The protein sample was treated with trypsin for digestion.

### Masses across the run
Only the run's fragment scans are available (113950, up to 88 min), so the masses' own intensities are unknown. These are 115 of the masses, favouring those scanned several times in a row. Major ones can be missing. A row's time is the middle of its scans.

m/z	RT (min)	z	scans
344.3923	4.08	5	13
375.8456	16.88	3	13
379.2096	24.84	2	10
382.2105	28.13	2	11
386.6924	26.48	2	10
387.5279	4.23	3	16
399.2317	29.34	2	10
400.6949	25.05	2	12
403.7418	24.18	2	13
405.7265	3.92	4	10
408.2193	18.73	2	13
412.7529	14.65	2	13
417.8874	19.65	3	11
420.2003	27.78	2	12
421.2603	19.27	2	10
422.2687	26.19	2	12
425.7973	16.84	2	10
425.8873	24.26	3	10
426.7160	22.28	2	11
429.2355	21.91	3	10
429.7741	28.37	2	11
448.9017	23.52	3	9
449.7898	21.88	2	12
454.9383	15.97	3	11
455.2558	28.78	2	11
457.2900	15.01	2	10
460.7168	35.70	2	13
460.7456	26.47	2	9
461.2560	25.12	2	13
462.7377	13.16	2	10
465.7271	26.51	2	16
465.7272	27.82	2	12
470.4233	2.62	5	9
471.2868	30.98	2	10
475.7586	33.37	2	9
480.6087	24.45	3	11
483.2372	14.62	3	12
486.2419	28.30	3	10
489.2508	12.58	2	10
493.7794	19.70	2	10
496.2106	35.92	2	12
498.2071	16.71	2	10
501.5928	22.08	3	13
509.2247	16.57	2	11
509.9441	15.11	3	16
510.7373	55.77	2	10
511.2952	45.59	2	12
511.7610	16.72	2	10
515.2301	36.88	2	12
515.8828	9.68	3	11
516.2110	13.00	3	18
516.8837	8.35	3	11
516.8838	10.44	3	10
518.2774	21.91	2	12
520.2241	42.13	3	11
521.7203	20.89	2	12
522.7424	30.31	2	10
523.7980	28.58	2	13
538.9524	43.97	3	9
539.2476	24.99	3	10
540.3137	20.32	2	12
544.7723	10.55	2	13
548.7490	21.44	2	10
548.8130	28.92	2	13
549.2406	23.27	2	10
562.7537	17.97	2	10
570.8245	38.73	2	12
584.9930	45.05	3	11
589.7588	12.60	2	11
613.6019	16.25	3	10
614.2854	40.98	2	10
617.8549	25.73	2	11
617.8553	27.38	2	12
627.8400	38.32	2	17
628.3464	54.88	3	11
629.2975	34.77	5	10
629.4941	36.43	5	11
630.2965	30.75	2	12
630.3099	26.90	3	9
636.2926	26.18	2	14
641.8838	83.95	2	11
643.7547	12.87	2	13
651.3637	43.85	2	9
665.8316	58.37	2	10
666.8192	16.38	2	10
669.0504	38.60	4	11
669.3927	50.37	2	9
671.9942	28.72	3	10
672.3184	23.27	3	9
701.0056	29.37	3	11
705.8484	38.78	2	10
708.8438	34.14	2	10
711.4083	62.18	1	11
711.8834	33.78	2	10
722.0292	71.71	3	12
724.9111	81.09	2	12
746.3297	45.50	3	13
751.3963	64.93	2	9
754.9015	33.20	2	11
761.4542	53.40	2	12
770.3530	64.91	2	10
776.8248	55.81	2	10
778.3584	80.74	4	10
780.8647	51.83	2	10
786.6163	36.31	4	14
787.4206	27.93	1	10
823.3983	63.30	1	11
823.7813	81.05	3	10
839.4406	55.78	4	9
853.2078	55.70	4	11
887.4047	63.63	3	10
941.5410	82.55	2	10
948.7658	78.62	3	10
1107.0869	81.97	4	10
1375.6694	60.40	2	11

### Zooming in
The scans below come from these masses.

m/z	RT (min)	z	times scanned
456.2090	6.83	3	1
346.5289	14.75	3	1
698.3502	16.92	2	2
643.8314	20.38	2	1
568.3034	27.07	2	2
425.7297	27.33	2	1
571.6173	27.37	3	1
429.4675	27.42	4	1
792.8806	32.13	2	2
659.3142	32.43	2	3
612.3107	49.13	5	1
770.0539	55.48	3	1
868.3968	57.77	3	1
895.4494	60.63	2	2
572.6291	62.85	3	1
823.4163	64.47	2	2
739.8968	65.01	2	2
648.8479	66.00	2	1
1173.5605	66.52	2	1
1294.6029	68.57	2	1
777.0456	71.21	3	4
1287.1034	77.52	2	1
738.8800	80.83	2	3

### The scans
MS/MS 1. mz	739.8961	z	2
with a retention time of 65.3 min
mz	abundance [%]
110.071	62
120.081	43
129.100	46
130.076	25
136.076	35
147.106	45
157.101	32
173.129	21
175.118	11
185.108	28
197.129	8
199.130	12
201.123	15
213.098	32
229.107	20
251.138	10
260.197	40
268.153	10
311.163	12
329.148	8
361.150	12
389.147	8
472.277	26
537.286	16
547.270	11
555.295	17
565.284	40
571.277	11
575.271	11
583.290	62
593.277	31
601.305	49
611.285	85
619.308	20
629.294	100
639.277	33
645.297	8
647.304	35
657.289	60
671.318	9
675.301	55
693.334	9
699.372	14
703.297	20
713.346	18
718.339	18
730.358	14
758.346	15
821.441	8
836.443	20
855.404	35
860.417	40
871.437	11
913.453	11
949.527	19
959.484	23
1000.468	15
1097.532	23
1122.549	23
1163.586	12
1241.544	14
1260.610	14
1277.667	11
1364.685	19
Interpretation: SINDVLHYFITR at M+1
Est. probability: 45%
Ion assignments: [(110.07, "imm H"), (120.08, "imm F"), (136.08, "imm Y"), (173.13, "a2"), (175.12, "y1"), (201.12, "b2"), (699.37, "y5"), (836.44, "y6"), (949.53, "y7"), (1277.67, "y10")]

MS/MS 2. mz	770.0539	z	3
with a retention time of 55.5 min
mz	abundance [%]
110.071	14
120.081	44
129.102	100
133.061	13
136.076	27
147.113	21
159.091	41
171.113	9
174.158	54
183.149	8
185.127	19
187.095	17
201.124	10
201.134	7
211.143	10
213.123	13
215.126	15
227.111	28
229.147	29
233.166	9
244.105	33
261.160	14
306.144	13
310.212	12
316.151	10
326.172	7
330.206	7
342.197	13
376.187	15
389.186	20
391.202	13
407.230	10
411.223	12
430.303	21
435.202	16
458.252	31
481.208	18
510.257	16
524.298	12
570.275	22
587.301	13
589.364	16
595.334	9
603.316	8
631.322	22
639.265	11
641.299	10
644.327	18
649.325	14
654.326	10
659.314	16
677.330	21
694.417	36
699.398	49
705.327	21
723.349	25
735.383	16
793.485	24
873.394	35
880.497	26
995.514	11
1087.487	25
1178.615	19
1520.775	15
Interpretation: VPIVAVDVPSGWDVDNGPVDEK at M+1
Est. probability: 90%
Ion assignments: [(129.10, "y1-H2O"), (147.11, "y1"), (159.09, "imm W"), (310.21, "b3"), (570.28, "y5-NH3"), (587.30, "y5"), (644.33, "y6"), (694.42, "b7"), (793.49, "b8"), (873.39, "y8"), (1087.49, "y10")]

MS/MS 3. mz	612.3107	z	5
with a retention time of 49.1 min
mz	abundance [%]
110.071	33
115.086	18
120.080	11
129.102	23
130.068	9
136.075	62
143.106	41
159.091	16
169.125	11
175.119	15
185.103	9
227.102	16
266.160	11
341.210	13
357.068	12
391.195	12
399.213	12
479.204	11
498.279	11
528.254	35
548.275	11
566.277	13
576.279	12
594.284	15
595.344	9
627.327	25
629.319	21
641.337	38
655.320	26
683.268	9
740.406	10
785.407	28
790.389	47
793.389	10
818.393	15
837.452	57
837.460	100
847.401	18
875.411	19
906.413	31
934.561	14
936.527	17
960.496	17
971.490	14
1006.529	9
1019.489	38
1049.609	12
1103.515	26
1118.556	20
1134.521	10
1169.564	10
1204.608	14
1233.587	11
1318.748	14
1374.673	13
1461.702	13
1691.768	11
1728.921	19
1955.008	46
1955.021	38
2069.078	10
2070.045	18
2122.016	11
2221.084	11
Interpretation: HKPEYYGIDPEWINHELVPVIHTDR
Est. probability: 99%
Ion assignments: [(110.07, "imm H"), (136.08, "imm Y"), (159.09, "imm W"), (175.12, "y1"), (227.10, "internal PE"), (266.16, "b2"), (391.20, "y3"), (528.25, "y4"), (627.33, "a5"), (641.34, "y5"), (655.32, "b5"), (740.41, "y6"), (790.39, "a6"), (818.39, "b6"), (837.46, "y7"), (875.41, "b7"), (936.53, "y8"), (1049.61, "y9"), (1103.52, "b9"), (1728.92, "y14"), (1955.01, "y16"), (2070.05, "y17"), (2122.02, "b17"), (2221.08, "b18")]
Further peaks fit a co-eluting peptide: AANDSFAANWGVMVSHR (3+), giving y3 399.21, y4 498.28, y5 629.32, y7 785.41, y8 971.49, y12 1374.67, y13 1461.70

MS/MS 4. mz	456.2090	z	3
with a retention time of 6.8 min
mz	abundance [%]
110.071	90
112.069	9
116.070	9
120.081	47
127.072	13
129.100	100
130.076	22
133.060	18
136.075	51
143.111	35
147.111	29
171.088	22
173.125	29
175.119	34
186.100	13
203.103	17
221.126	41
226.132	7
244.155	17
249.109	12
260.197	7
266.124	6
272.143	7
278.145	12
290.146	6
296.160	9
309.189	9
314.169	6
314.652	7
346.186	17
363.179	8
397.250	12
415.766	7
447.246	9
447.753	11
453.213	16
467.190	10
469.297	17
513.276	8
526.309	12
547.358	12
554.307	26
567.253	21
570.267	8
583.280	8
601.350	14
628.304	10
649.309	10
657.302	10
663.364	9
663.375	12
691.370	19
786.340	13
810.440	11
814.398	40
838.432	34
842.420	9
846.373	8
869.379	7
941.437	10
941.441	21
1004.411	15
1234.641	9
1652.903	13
Interpretation: TFLAM[Oxidation]ESHEER at M+1
Est. probability: 85%
Ion assignments: [(110.07, "imm H"), (120.08, "imm F"), (175.12, "y1"), (221.13, "a2"), (467.19, "y7^2"), (570.27, "y4"), (657.30, "y5"), (786.34, "y6"), (869.38, "y7-CH4SO"), (1004.41, "y8")]

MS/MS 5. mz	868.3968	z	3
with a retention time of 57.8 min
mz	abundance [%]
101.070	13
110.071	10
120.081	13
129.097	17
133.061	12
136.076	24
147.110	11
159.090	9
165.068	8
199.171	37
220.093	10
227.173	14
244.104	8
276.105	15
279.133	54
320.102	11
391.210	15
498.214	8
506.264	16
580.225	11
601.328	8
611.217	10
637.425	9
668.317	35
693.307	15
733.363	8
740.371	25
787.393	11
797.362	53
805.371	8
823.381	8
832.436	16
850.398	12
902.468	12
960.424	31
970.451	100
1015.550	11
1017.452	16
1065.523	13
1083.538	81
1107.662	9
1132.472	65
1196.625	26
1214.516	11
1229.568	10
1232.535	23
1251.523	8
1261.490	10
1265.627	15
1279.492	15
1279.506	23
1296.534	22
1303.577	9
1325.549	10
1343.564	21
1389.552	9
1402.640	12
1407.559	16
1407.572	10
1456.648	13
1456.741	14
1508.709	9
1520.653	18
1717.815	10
Interpretation: M[Oxidation]VHNGIEYGDM[Oxidation]QLITEAYDIMK
Est. probability: 99%
Ion assignments: [(101.07, "imm Q"), (110.07, "imm H"), (136.08, "imm Y"), (147.11, "y1"), (498.21, "b4"), (506.26, "y4"), (668.32, "b6"), (733.36, "b7-CH4SO"), (740.37, "y6"), (797.36, "b7"), (960.42, "b8"), (970.45, "y8"), (1017.45, "b9"), (1065.52, "y9-H2O"), (1083.54, "y9"), (1132.47, "b10"), (1196.63, "y10"), (1261.49, "b11-H2O"), (1279.51, "b11"), (1343.56, "b12-CH4SO"), (1389.55, "b12-H2O"), (1407.57, "b12"), (1456.65, "b13-CH4SO"), (1520.65, "b13")]

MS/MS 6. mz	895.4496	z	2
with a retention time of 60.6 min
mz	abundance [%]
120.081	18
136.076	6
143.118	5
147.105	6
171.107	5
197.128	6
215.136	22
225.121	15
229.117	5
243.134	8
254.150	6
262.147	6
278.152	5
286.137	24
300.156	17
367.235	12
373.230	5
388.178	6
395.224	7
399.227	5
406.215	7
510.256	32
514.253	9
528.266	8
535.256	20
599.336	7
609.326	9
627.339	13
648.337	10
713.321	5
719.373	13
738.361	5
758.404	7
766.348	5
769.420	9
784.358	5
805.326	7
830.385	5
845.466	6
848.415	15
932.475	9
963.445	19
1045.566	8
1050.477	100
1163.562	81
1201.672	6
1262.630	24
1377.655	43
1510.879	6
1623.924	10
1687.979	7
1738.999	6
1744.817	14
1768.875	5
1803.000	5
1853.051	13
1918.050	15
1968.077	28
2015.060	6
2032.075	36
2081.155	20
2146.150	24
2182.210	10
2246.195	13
Interpretation: ELGLDVISDEAIEQMK
Est. probability: 99%
Ion assignments: [(215.14, "a2"), (225.12, "b2-H2O"), (229.12, "internal LD"), (243.13, "b2"), (278.15, "y2"), (300.16, "b3"), (395.22, "b4-H2O"), (399.23, "internal LGLD"), (406.22, "y3"), (510.26, "b5-H2O"), (528.27, "b5"), (535.26, "y4"), (599.34, "a6"), (609.33, "b6-H2O"), (627.34, "b6"), (648.34, "y5"), (719.37, "y6"), (848.42, "y7"), (963.45, "y8"), (1050.48, "y9"), (1163.56, "y10"), (1262.63, "y11"), (1377.66, "y12")]

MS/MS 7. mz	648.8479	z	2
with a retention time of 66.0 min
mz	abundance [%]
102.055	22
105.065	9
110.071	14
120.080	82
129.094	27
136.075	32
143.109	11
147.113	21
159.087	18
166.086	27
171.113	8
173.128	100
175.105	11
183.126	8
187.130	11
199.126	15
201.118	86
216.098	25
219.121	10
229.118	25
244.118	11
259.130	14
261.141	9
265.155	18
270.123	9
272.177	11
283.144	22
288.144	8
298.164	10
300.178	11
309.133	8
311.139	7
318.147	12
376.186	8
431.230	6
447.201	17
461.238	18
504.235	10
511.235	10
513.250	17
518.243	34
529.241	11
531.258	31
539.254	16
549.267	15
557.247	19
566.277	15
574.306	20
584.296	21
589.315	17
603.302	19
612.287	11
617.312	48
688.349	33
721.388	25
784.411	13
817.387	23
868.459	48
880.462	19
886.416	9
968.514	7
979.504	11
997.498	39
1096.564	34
Interpretation: SIVEFFLNEAK
Est. probability: 99%
Ion assignments: [(102.06, "imm E"), (120.08, "imm F"), (147.11, "y1"), (173.13, "a2"), (376.19, "internal VEF"), (461.24, "y4"), (721.39, "y6"), (868.46, "y7"), (997.50, "y8"), (1096.56, "y9")]

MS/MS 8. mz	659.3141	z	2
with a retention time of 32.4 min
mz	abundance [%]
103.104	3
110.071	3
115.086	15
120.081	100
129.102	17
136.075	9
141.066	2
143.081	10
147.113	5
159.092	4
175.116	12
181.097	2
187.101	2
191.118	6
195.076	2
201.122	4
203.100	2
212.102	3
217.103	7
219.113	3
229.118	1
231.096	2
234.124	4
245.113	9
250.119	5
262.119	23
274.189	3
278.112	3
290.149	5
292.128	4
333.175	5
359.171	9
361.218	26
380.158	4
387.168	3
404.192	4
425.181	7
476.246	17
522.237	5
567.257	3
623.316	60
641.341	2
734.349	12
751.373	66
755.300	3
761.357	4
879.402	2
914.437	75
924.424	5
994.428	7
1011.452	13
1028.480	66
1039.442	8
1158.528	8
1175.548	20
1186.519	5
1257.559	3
Interpretation: AAFNYQFDSVR
Est. probability: 99%
Ion assignments: [(115.09, "a2"), (120.08, "imm F"), (136.08, "imm Y"), (143.08, "b2"), (175.12, "y1"), (191.12, "internal AF-CO"), (219.11, "internal AF"), (234.12, "internal FN-CO"), (250.12, "internal NY-CO"), (262.12, "internal FN"), (274.19, "y2"), (278.11, "internal NY"), (290.15, "b3"), (292.13, "internal YQ"), (361.22, "y3"), (387.17, "b4-NH3"), (404.19, "b4"), (425.18, "internal FNY"), (476.25, "y4"), (567.26, "b5"), (623.32, "y5"), (734.35, "y6-NH3"), (751.37, "y6"), (914.44, "y7"), (1011.45, "y8-NH3"), (1028.48, "y8"), (1158.53, "y9-NH3"), (1175.55, "y9")]

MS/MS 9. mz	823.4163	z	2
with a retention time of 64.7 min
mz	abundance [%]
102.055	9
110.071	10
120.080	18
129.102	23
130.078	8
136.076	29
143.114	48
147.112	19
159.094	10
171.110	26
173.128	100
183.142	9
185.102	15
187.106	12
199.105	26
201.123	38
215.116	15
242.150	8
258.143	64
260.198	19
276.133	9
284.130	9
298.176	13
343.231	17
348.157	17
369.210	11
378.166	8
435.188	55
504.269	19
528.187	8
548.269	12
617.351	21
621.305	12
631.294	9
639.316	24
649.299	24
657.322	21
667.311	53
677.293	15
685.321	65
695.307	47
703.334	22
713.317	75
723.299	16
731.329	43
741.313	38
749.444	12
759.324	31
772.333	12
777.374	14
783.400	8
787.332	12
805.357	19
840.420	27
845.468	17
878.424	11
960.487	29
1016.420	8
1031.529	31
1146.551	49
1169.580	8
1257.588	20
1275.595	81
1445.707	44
Interpretation: SIGIEDADDLLEDIK
Est. probability: 99%
Ion assignments: [(102.06, "imm E"), (129.10, "y1-H2O"), (147.11, "y1"), (173.13, "a2"), (201.12, "b2"), (258.14, "b3"), (260.20, "y2"), (504.27, "y4"), (617.35, "y5"), (845.47, "y7"), (960.49, "y8"), (1031.53, "y9"), (1146.55, "y10"), (1257.59, "y11-H2O"), (1275.60, "y11"), (1445.71, "y13")]

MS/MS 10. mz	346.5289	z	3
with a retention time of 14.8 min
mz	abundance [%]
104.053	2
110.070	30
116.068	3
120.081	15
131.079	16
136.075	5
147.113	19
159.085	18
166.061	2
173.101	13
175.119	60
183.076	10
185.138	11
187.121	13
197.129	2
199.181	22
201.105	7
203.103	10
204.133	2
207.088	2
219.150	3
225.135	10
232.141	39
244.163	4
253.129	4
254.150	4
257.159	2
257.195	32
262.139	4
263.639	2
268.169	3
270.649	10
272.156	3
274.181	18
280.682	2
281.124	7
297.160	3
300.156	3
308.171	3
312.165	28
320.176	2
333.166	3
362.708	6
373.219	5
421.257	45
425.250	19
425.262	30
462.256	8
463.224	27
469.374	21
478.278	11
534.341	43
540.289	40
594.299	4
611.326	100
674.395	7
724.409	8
Interpretation: EALIADIHR
Est. probability: 99%
Ion assignments: [(110.07, "imm H"), (175.12, "y1"), (183.08, "b2-H2O"), (270.65, "y4^2"), (297.16, "y5-H2O^2"), (300.16, "internal IAD"), (362.71, "y6^2"), (425.26, "y3"), (540.29, "y4"), (594.30, "y5-NH3"), (611.33, "y5"), (724.41, "y6")]

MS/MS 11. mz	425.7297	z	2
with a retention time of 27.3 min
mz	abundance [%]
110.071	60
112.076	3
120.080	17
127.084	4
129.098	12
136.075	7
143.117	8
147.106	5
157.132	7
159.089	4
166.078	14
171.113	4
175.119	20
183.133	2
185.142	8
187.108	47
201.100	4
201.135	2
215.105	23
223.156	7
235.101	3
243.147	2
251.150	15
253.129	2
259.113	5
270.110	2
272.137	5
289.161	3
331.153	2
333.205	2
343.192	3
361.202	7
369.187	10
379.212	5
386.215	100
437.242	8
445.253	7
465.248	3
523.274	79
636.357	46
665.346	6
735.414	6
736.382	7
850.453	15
Interpretation: DVLHPNR
Est. probability: 99%
Ion assignments: [(110.07, "imm H"), (175.12, "y1"), (187.11, "a2"), (215.11, "b2"), (223.16, "internal LH-CO"), (251.15, "internal LH"), (272.14, "y2-NH3"), (289.16, "y2"), (369.19, "y3-NH3"), (386.22, "y3"), (465.25, "b4"), (523.27, "y4"), (636.36, "y5"), (850.45, "p")]

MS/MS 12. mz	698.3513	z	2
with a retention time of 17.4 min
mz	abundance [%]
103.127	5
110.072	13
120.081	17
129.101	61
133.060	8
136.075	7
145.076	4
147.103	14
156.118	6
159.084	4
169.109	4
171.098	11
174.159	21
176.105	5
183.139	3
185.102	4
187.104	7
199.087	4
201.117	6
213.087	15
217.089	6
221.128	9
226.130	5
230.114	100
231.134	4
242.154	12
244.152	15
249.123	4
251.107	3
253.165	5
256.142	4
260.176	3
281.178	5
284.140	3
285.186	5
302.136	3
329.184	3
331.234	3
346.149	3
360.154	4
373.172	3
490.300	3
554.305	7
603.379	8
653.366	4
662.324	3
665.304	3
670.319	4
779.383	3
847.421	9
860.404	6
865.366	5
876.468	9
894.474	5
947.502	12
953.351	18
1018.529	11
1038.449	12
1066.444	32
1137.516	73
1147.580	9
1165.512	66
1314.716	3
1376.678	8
Interpretation: FTEAADETTVAIK
Est. probability: 90%
Ion assignments: [(120.08, "imm F"), (129.10, "y1-H2O"), (221.13, "a2"), (249.12, "b2"), (331.23, "y3"), (360.15, "b3-H2O"), (865.37, "b8"), (876.47, "y8"), (947.50, "y9"), (1018.53, "y10"), (1147.58, "y11")]

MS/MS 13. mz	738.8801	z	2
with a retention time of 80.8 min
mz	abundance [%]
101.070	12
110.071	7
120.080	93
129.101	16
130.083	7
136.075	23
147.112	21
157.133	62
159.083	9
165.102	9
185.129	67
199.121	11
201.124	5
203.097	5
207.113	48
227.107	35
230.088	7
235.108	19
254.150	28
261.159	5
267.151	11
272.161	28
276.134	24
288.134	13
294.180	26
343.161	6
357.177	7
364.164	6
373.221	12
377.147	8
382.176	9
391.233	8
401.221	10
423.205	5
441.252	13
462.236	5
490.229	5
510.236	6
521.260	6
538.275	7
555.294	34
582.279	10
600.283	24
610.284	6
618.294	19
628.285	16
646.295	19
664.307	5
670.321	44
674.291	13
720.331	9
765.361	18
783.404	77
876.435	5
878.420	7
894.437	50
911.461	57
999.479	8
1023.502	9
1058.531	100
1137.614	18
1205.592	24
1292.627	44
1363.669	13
Interpretation: LASFFQLDNFFK
Est. probability: 99%
Ion assignments: [(101.07, "imm Q"), (120.08, "imm F"), (129.10, "y1-H2O"), (147.11, "y1"), (157.13, "a2"), (185.13, "b2"), (207.11, "internal SF-CO"), (235.11, "internal SF"), (254.15, "b3-H2O"), (272.16, "b3"), (276.13, "internal FQ"), (294.18, "y2"), (343.16, "internal LDN"), (357.18, "internal QLD"), (364.16, "internal SFF-H2O"), (377.15, "internal DNF"), (382.18, "internal SFF"), (401.22, "b4-H2O"), (423.21, "internal FFQ"), (441.25, "y3"), (490.23, "internal LDNF"), (510.24, "internal SFFQ"), (521.26, "y8-NH3^2"), (555.29, "y4"), (670.32, "y5"), (783.40, "y6"), (894.44, "y7-NH3"), (911.46, "y7"), (1058.53, "y8"), (1205.59, "y9"), (1292.63, "y10"), (1363.67, "y11")]

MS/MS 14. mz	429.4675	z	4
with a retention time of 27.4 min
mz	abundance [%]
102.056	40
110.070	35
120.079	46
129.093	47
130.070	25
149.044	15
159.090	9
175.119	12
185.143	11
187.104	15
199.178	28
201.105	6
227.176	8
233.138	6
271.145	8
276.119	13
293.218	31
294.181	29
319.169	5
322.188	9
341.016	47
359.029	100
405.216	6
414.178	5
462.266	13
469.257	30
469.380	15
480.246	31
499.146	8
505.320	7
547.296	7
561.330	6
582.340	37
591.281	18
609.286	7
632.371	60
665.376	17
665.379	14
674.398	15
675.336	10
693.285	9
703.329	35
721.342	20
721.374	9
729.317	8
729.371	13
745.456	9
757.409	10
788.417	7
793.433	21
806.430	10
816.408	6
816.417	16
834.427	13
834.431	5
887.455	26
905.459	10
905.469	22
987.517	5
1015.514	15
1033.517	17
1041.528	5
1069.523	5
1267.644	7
Interpretation: EFHLGHLAQAEGEFK at M+2
Est. probability: 99%
Ion assignments: [(102.06, "a1"), (110.07, "imm H"), (120.08, "imm F"), (294.18, "y2"), (322.19, "internal HLA"), (405.22, "y3-H2O"), (414.18, "b3"), (480.25, "y4"), (591.28, "y5-H2O"), (609.29, "y5"), (703.33, "b6-H2O"), (721.34, "b6"), (806.43, "a7"), (816.42, "b7-H2O"), (834.43, "b7"), (887.46, "b8-H2O"), (905.46, "b8"), (1015.51, "b9-H2O"), (1033.52, "b9")]

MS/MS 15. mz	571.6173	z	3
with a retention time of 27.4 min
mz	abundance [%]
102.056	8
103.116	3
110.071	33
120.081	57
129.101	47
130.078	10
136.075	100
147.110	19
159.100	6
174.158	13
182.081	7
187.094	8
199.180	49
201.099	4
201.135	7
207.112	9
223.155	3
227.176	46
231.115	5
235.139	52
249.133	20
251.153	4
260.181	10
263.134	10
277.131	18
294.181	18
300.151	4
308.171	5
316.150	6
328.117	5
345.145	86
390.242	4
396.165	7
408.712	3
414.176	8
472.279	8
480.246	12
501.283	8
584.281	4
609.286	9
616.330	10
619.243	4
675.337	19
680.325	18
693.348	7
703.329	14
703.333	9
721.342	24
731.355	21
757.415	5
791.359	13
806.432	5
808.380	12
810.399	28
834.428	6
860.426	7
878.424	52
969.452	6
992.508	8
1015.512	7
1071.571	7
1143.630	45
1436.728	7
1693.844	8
Interpretation: EFHLGHLAQAEGEFK
Est. probability: 99%
Ion assignments: [(102.06, "a1"), (110.07, "imm H"), (120.08, "imm F"), (129.10, "y1-H2O"), (147.11, "y1"), (294.18, "y2"), (308.17, "internal HLG"), (396.17, "b3-H2O"), (408.71, "b7-H2O^2"), (414.18, "b3"), (480.25, "y4"), (584.28, "b5"), (609.29, "y5"), (680.33, "y6"), (693.35, "a6"), (703.33, "b6-H2O"), (721.34, "b6"), (791.36, "y7-NH3"), (806.43, "a7"), (808.38, "y7"), (834.43, "b7"), (992.51, "y9"), (1015.51, "b9-H2O"), (1436.73, "y13")]

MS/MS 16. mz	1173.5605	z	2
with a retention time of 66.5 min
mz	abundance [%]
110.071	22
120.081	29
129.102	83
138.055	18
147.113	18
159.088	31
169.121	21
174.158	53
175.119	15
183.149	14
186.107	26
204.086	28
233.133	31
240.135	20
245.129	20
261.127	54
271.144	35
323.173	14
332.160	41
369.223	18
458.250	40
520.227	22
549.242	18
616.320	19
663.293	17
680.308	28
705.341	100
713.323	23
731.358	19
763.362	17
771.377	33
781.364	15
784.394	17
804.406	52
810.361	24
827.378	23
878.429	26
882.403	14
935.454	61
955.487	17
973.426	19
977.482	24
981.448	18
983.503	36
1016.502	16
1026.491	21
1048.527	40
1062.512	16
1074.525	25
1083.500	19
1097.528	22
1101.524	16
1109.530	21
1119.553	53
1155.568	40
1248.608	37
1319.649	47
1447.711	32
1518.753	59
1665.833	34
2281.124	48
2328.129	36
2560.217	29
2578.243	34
Interpretation: M[Oxidation]LASNFFAQAEALMVGKDEEK at M+1
Est. probability: 99%
Ion assignments: [(120.08, "imm F"), (129.10, "y1-H2O"), (147.11, "y1"), (233.13, "a2"), (261.13, "b2"), (332.16, "b3"), (520.23, "y4"), (663.29, "b6-NH3"), (680.31, "b6"), (705.34, "y6"), (804.41, "y7"), (810.36, "b7-NH3"), (827.38, "b7"), (935.45, "y8"), (1026.49, "b9"), (1048.53, "y9"), (1097.53, "b10"), (1119.55, "y10"), (1248.61, "y11"), (1319.65, "y12"), (1447.71, "y13"), (1518.75, "y14"), (1665.83, "y15")]

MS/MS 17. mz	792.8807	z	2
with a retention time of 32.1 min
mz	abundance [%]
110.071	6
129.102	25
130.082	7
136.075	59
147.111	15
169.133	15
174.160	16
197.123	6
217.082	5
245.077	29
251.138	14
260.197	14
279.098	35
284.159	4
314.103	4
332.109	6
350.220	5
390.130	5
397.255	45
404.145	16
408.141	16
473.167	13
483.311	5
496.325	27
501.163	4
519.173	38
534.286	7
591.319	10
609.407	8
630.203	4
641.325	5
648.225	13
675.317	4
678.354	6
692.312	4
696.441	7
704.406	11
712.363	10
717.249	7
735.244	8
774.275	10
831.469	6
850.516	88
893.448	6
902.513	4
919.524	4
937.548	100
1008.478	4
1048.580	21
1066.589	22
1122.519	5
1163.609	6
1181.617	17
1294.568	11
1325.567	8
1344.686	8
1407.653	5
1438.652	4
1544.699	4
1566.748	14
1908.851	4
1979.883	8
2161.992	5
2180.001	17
Interpretation: [Gln->pyro-Glu]-QEYDESGPSIVHLK
Est. probability: 99%
Ion assignments: [(110.07, "imm H"), (129.10, "y1-H2O"), (136.08, "imm Y"), (147.11, "y1"), (217.08, "internal ES"), (245.08, "internal DE"), (260.20, "y2"), (279.10, "internal YD"), (332.11, "internal DES"), (350.22, "internal IVH"), (390.13, "internal EYD-H2O"), (397.26, "y3"), (404.15, "b3"), (408.14, "internal EYD"), (496.33, "y4"), (501.16, "b4-H2O"), (519.17, "b4"), (609.41, "y5"), (630.20, "b5-H2O"), (696.44, "y6"), (735.24, "b6"), (850.52, "y8"), (937.55, "y9"), (1048.58, "y10-H2O"), (1066.59, "y10"), (1163.61, "y11-H2O"), (1181.62, "y11"), (1325.57, "b12"), (1344.69, "y12"), (1438.65, "b13")]

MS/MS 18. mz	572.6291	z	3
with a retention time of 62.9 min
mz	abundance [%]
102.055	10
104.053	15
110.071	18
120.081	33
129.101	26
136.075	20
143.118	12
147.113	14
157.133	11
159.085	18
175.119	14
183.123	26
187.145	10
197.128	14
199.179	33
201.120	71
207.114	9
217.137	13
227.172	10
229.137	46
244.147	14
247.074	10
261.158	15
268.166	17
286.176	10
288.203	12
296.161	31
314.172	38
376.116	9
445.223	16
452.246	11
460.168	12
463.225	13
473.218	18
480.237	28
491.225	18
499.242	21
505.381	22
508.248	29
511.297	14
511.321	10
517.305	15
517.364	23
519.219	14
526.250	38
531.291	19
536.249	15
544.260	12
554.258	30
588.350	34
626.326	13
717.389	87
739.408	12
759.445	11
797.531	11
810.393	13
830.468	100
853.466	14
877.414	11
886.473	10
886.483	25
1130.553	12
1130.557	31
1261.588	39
Interpretation: EVIIMDEFLDHLNK
Est. probability: 99%
Ion assignments: [(102.06, "a1"), (104.05, "imm M"), (110.07, "imm H"), (120.08, "imm F"), (129.10, "y1-H2O"), (147.11, "y1"), (201.12, "a2"), (261.16, "y2"), (511.30, "y4"), (626.33, "y5"), (739.41, "y6"), (886.47, "y7"), (1130.55, "y9"), (1261.59, "y10")]

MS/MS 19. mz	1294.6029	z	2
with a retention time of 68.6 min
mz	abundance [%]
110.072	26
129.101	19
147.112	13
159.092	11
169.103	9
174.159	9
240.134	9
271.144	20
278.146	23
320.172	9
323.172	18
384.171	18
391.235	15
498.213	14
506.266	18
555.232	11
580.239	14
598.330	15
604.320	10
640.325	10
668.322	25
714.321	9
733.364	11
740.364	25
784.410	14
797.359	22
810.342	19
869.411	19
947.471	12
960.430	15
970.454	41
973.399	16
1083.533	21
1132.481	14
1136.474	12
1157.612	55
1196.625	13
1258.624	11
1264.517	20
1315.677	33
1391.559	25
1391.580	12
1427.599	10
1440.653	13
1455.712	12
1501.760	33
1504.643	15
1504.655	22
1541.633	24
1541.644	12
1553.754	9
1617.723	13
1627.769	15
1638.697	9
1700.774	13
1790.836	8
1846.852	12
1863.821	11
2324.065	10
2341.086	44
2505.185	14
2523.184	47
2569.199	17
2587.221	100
Interpretation: M[Oxidation]VHNGIEYGDMQLITEAYDIMK at M+1
Est. probability: 95%
Ion assignments: [(110.07, "imm H"), (129.10, "y1-H2O"), (147.11, "y1"), (320.17, "b3-CH4SO"), (384.17, "b3"), (391.24, "y3"), (498.21, "b4"), (506.27, "y4"), (555.23, "b5"), (604.32, "b6-CH4SO"), (640.33, "a6"), (668.32, "b6"), (733.36, "b7-CH4SO"), (740.36, "y6"), (797.36, "b7"), (869.41, "y7"), (960.43, "b8"), (970.45, "y8"), (1083.53, "y9"), (1132.48, "b10"), (1196.63, "y10"), (1391.58, "b12"), (1440.65, "b13-CH4SO"), (1455.71, "y12"), (1504.66, "b13"), (1553.75, "y13-NH3"), (1617.72, "b14"), (1627.77, "y14"), (1700.77, "b15-H2O"), (1790.84, "y15"), (2324.07, "y20-NH3"), (2341.09, "y20")]

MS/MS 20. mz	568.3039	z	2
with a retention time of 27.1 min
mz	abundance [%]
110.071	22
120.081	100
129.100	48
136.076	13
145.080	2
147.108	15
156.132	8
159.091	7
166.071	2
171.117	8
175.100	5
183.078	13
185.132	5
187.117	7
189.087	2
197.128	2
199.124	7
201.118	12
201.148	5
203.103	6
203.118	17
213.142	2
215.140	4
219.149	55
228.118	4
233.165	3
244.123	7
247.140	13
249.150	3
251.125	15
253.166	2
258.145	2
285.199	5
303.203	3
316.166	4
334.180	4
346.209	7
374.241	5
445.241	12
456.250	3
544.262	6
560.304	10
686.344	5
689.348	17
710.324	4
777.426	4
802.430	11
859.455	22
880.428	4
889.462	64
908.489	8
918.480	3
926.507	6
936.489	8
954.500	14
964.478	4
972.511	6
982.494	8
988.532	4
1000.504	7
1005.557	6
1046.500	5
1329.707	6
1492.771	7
Interpretation: FVSLEDVQAK
Est. probability: 99%
Ion assignments: [(120.08, "imm F"), (219.15, "a2"), (316.17, "b3-H2O"), (334.18, "b3"), (346.21, "y3"), (445.24, "y8^2"), (560.30, "y5"), (689.35, "y6"), (802.43, "y7"), (889.46, "y8"), (988.53, "y9")]

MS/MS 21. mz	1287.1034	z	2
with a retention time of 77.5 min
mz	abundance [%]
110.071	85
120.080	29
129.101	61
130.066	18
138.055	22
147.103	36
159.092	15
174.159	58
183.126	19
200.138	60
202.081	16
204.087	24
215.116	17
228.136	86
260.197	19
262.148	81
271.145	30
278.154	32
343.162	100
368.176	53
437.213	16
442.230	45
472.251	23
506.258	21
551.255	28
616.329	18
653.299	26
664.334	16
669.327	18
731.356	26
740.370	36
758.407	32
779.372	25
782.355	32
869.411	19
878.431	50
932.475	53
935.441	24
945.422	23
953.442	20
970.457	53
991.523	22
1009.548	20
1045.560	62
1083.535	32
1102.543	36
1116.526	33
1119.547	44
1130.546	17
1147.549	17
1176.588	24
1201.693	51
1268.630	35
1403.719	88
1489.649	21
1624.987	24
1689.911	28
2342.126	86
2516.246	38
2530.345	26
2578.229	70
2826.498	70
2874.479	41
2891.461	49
Interpretation: MVHN[Deamidated]GIEYGDMQLITEAYDIMK at M+1
Est. probability: 90%
Ion assignments: [(110.07, "imm H"), (129.10, "y1-H2O"), (278.15, "y2"), (368.18, "b3"), (506.26, "y4"), (653.30, "b6"), (669.33, "y5"), (740.37, "y6"), (782.36, "b7"), (869.41, "y7"), (945.42, "b8"), (953.44, "y8-NH3"), (970.46, "y8"), (1083.54, "y9"), (1489.65, "b13")]

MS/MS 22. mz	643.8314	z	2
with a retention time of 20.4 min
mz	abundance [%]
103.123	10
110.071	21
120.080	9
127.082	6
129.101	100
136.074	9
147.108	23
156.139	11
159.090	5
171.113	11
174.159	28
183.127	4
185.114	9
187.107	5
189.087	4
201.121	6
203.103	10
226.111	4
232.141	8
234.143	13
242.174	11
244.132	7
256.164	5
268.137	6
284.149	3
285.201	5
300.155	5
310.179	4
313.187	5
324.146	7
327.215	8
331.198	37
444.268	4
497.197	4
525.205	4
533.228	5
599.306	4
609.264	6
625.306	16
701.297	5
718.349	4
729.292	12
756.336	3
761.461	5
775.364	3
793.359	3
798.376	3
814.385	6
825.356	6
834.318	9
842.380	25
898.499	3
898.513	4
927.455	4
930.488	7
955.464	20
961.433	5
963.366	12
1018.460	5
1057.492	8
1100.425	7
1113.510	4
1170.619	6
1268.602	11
Interpretation: DTGNHGFLLPSK at M+1
Est. probability: 99%
Ion assignments: [(110.07, "imm H"), (120.08, "imm F"), (129.10, "y1-H2O"), (189.09, "a2"), (234.14, "y2"), (313.19, "y3-H2O"), (331.20, "y3"), (525.21, "b5"), (701.30, "a7"), (729.29, "b7"), (761.46, "y7"), (814.39, "a8"), (825.36, "b8-NH3"), (842.38, "b8"), (898.51, "y8"), (955.46, "b9"), (1170.62, "y11")]

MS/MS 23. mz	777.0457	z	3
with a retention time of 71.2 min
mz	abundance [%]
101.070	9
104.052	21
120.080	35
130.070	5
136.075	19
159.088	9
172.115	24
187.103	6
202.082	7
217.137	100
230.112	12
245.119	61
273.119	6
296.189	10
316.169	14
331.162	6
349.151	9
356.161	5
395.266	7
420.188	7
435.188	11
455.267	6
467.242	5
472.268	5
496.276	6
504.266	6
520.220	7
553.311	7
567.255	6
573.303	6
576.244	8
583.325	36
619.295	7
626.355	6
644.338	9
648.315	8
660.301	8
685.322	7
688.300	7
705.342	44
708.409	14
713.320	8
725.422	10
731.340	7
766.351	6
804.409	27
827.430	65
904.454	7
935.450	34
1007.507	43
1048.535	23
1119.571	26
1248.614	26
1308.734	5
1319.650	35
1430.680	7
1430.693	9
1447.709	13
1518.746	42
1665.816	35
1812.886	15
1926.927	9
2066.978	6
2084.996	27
Interpretation: MLASNFFAQAEALMVGKDEEK
Est. probability: 99%
Ion assignments: [(101.07, "imm Q"), (104.05, "imm M"), (120.08, "imm F"), (130.07, "y2-NH3^2"), (202.08, "internal SN"), (217.14, "a2"), (273.12, "internal ASN"), (316.17, "b3"), (349.15, "internal SNF"), (420.19, "internal ASNF"), (520.22, "y4"), (648.32, "y5"), (705.34, "y6"), (804.41, "y7"), (935.45, "y8"), (1048.54, "y9"), (1119.57, "y10"), (1248.61, "y11"), (1319.65, "y12"), (1430.68, "y13-NH3"), (1447.71, "y13"), (1518.75, "y14"), (1665.82, "y15"), (1812.89, "y16"), (1926.93, "y17"), (2066.98, "y19-H2O"), (2085.00, "y19")]

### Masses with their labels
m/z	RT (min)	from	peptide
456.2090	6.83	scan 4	TFLAM[Oxidation]ESHEER at M+1
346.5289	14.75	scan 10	EALIADIHR
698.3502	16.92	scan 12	FTEAADETTVAIK
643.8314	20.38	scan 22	DTGNHGFLLPSK at M+1
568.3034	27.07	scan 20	FVSLEDVQAK
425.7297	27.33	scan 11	DVLHPNR
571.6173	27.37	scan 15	EFHLGHLAQAEGEFK
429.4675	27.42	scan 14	EFHLGHLAQAEGEFK at M+2
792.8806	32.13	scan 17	[Gln->pyro-Glu]-QEYDESGPSIVHLK
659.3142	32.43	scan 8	AAFNYQFDSVR
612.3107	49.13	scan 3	HKPEYYGIDPEWINHELVPVIHTDR
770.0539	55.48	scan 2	VPIVAVDVPSGWDVDNGPVDEK at M+1
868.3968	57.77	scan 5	M[Oxidation]VHNGIEYGDM[Oxidation]QLITEAYDIMK
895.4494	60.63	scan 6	ELGLDVISDEAIEQMK
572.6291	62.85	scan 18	EVIIMDEFLDHLNK
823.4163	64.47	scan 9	SIGIEDADDLLEDIK
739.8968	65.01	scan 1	SINDVLHYFITR at M+1 (only a guess)
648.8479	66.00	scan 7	SIVEFFLNEAK
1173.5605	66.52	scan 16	M[Oxidation]LASNFFAQAEALMVGKDEEK at M+1
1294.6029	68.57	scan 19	M[Oxidation]VHNGIEYGDMQLITEAYDIMK at M+1
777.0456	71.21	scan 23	MLASNFFAQAEALMVGKDEEK
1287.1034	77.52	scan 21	MVHN[Deamidated]GIEYGDMQLITEAYDIMK at M+1
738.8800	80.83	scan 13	LASFFQLDNFFK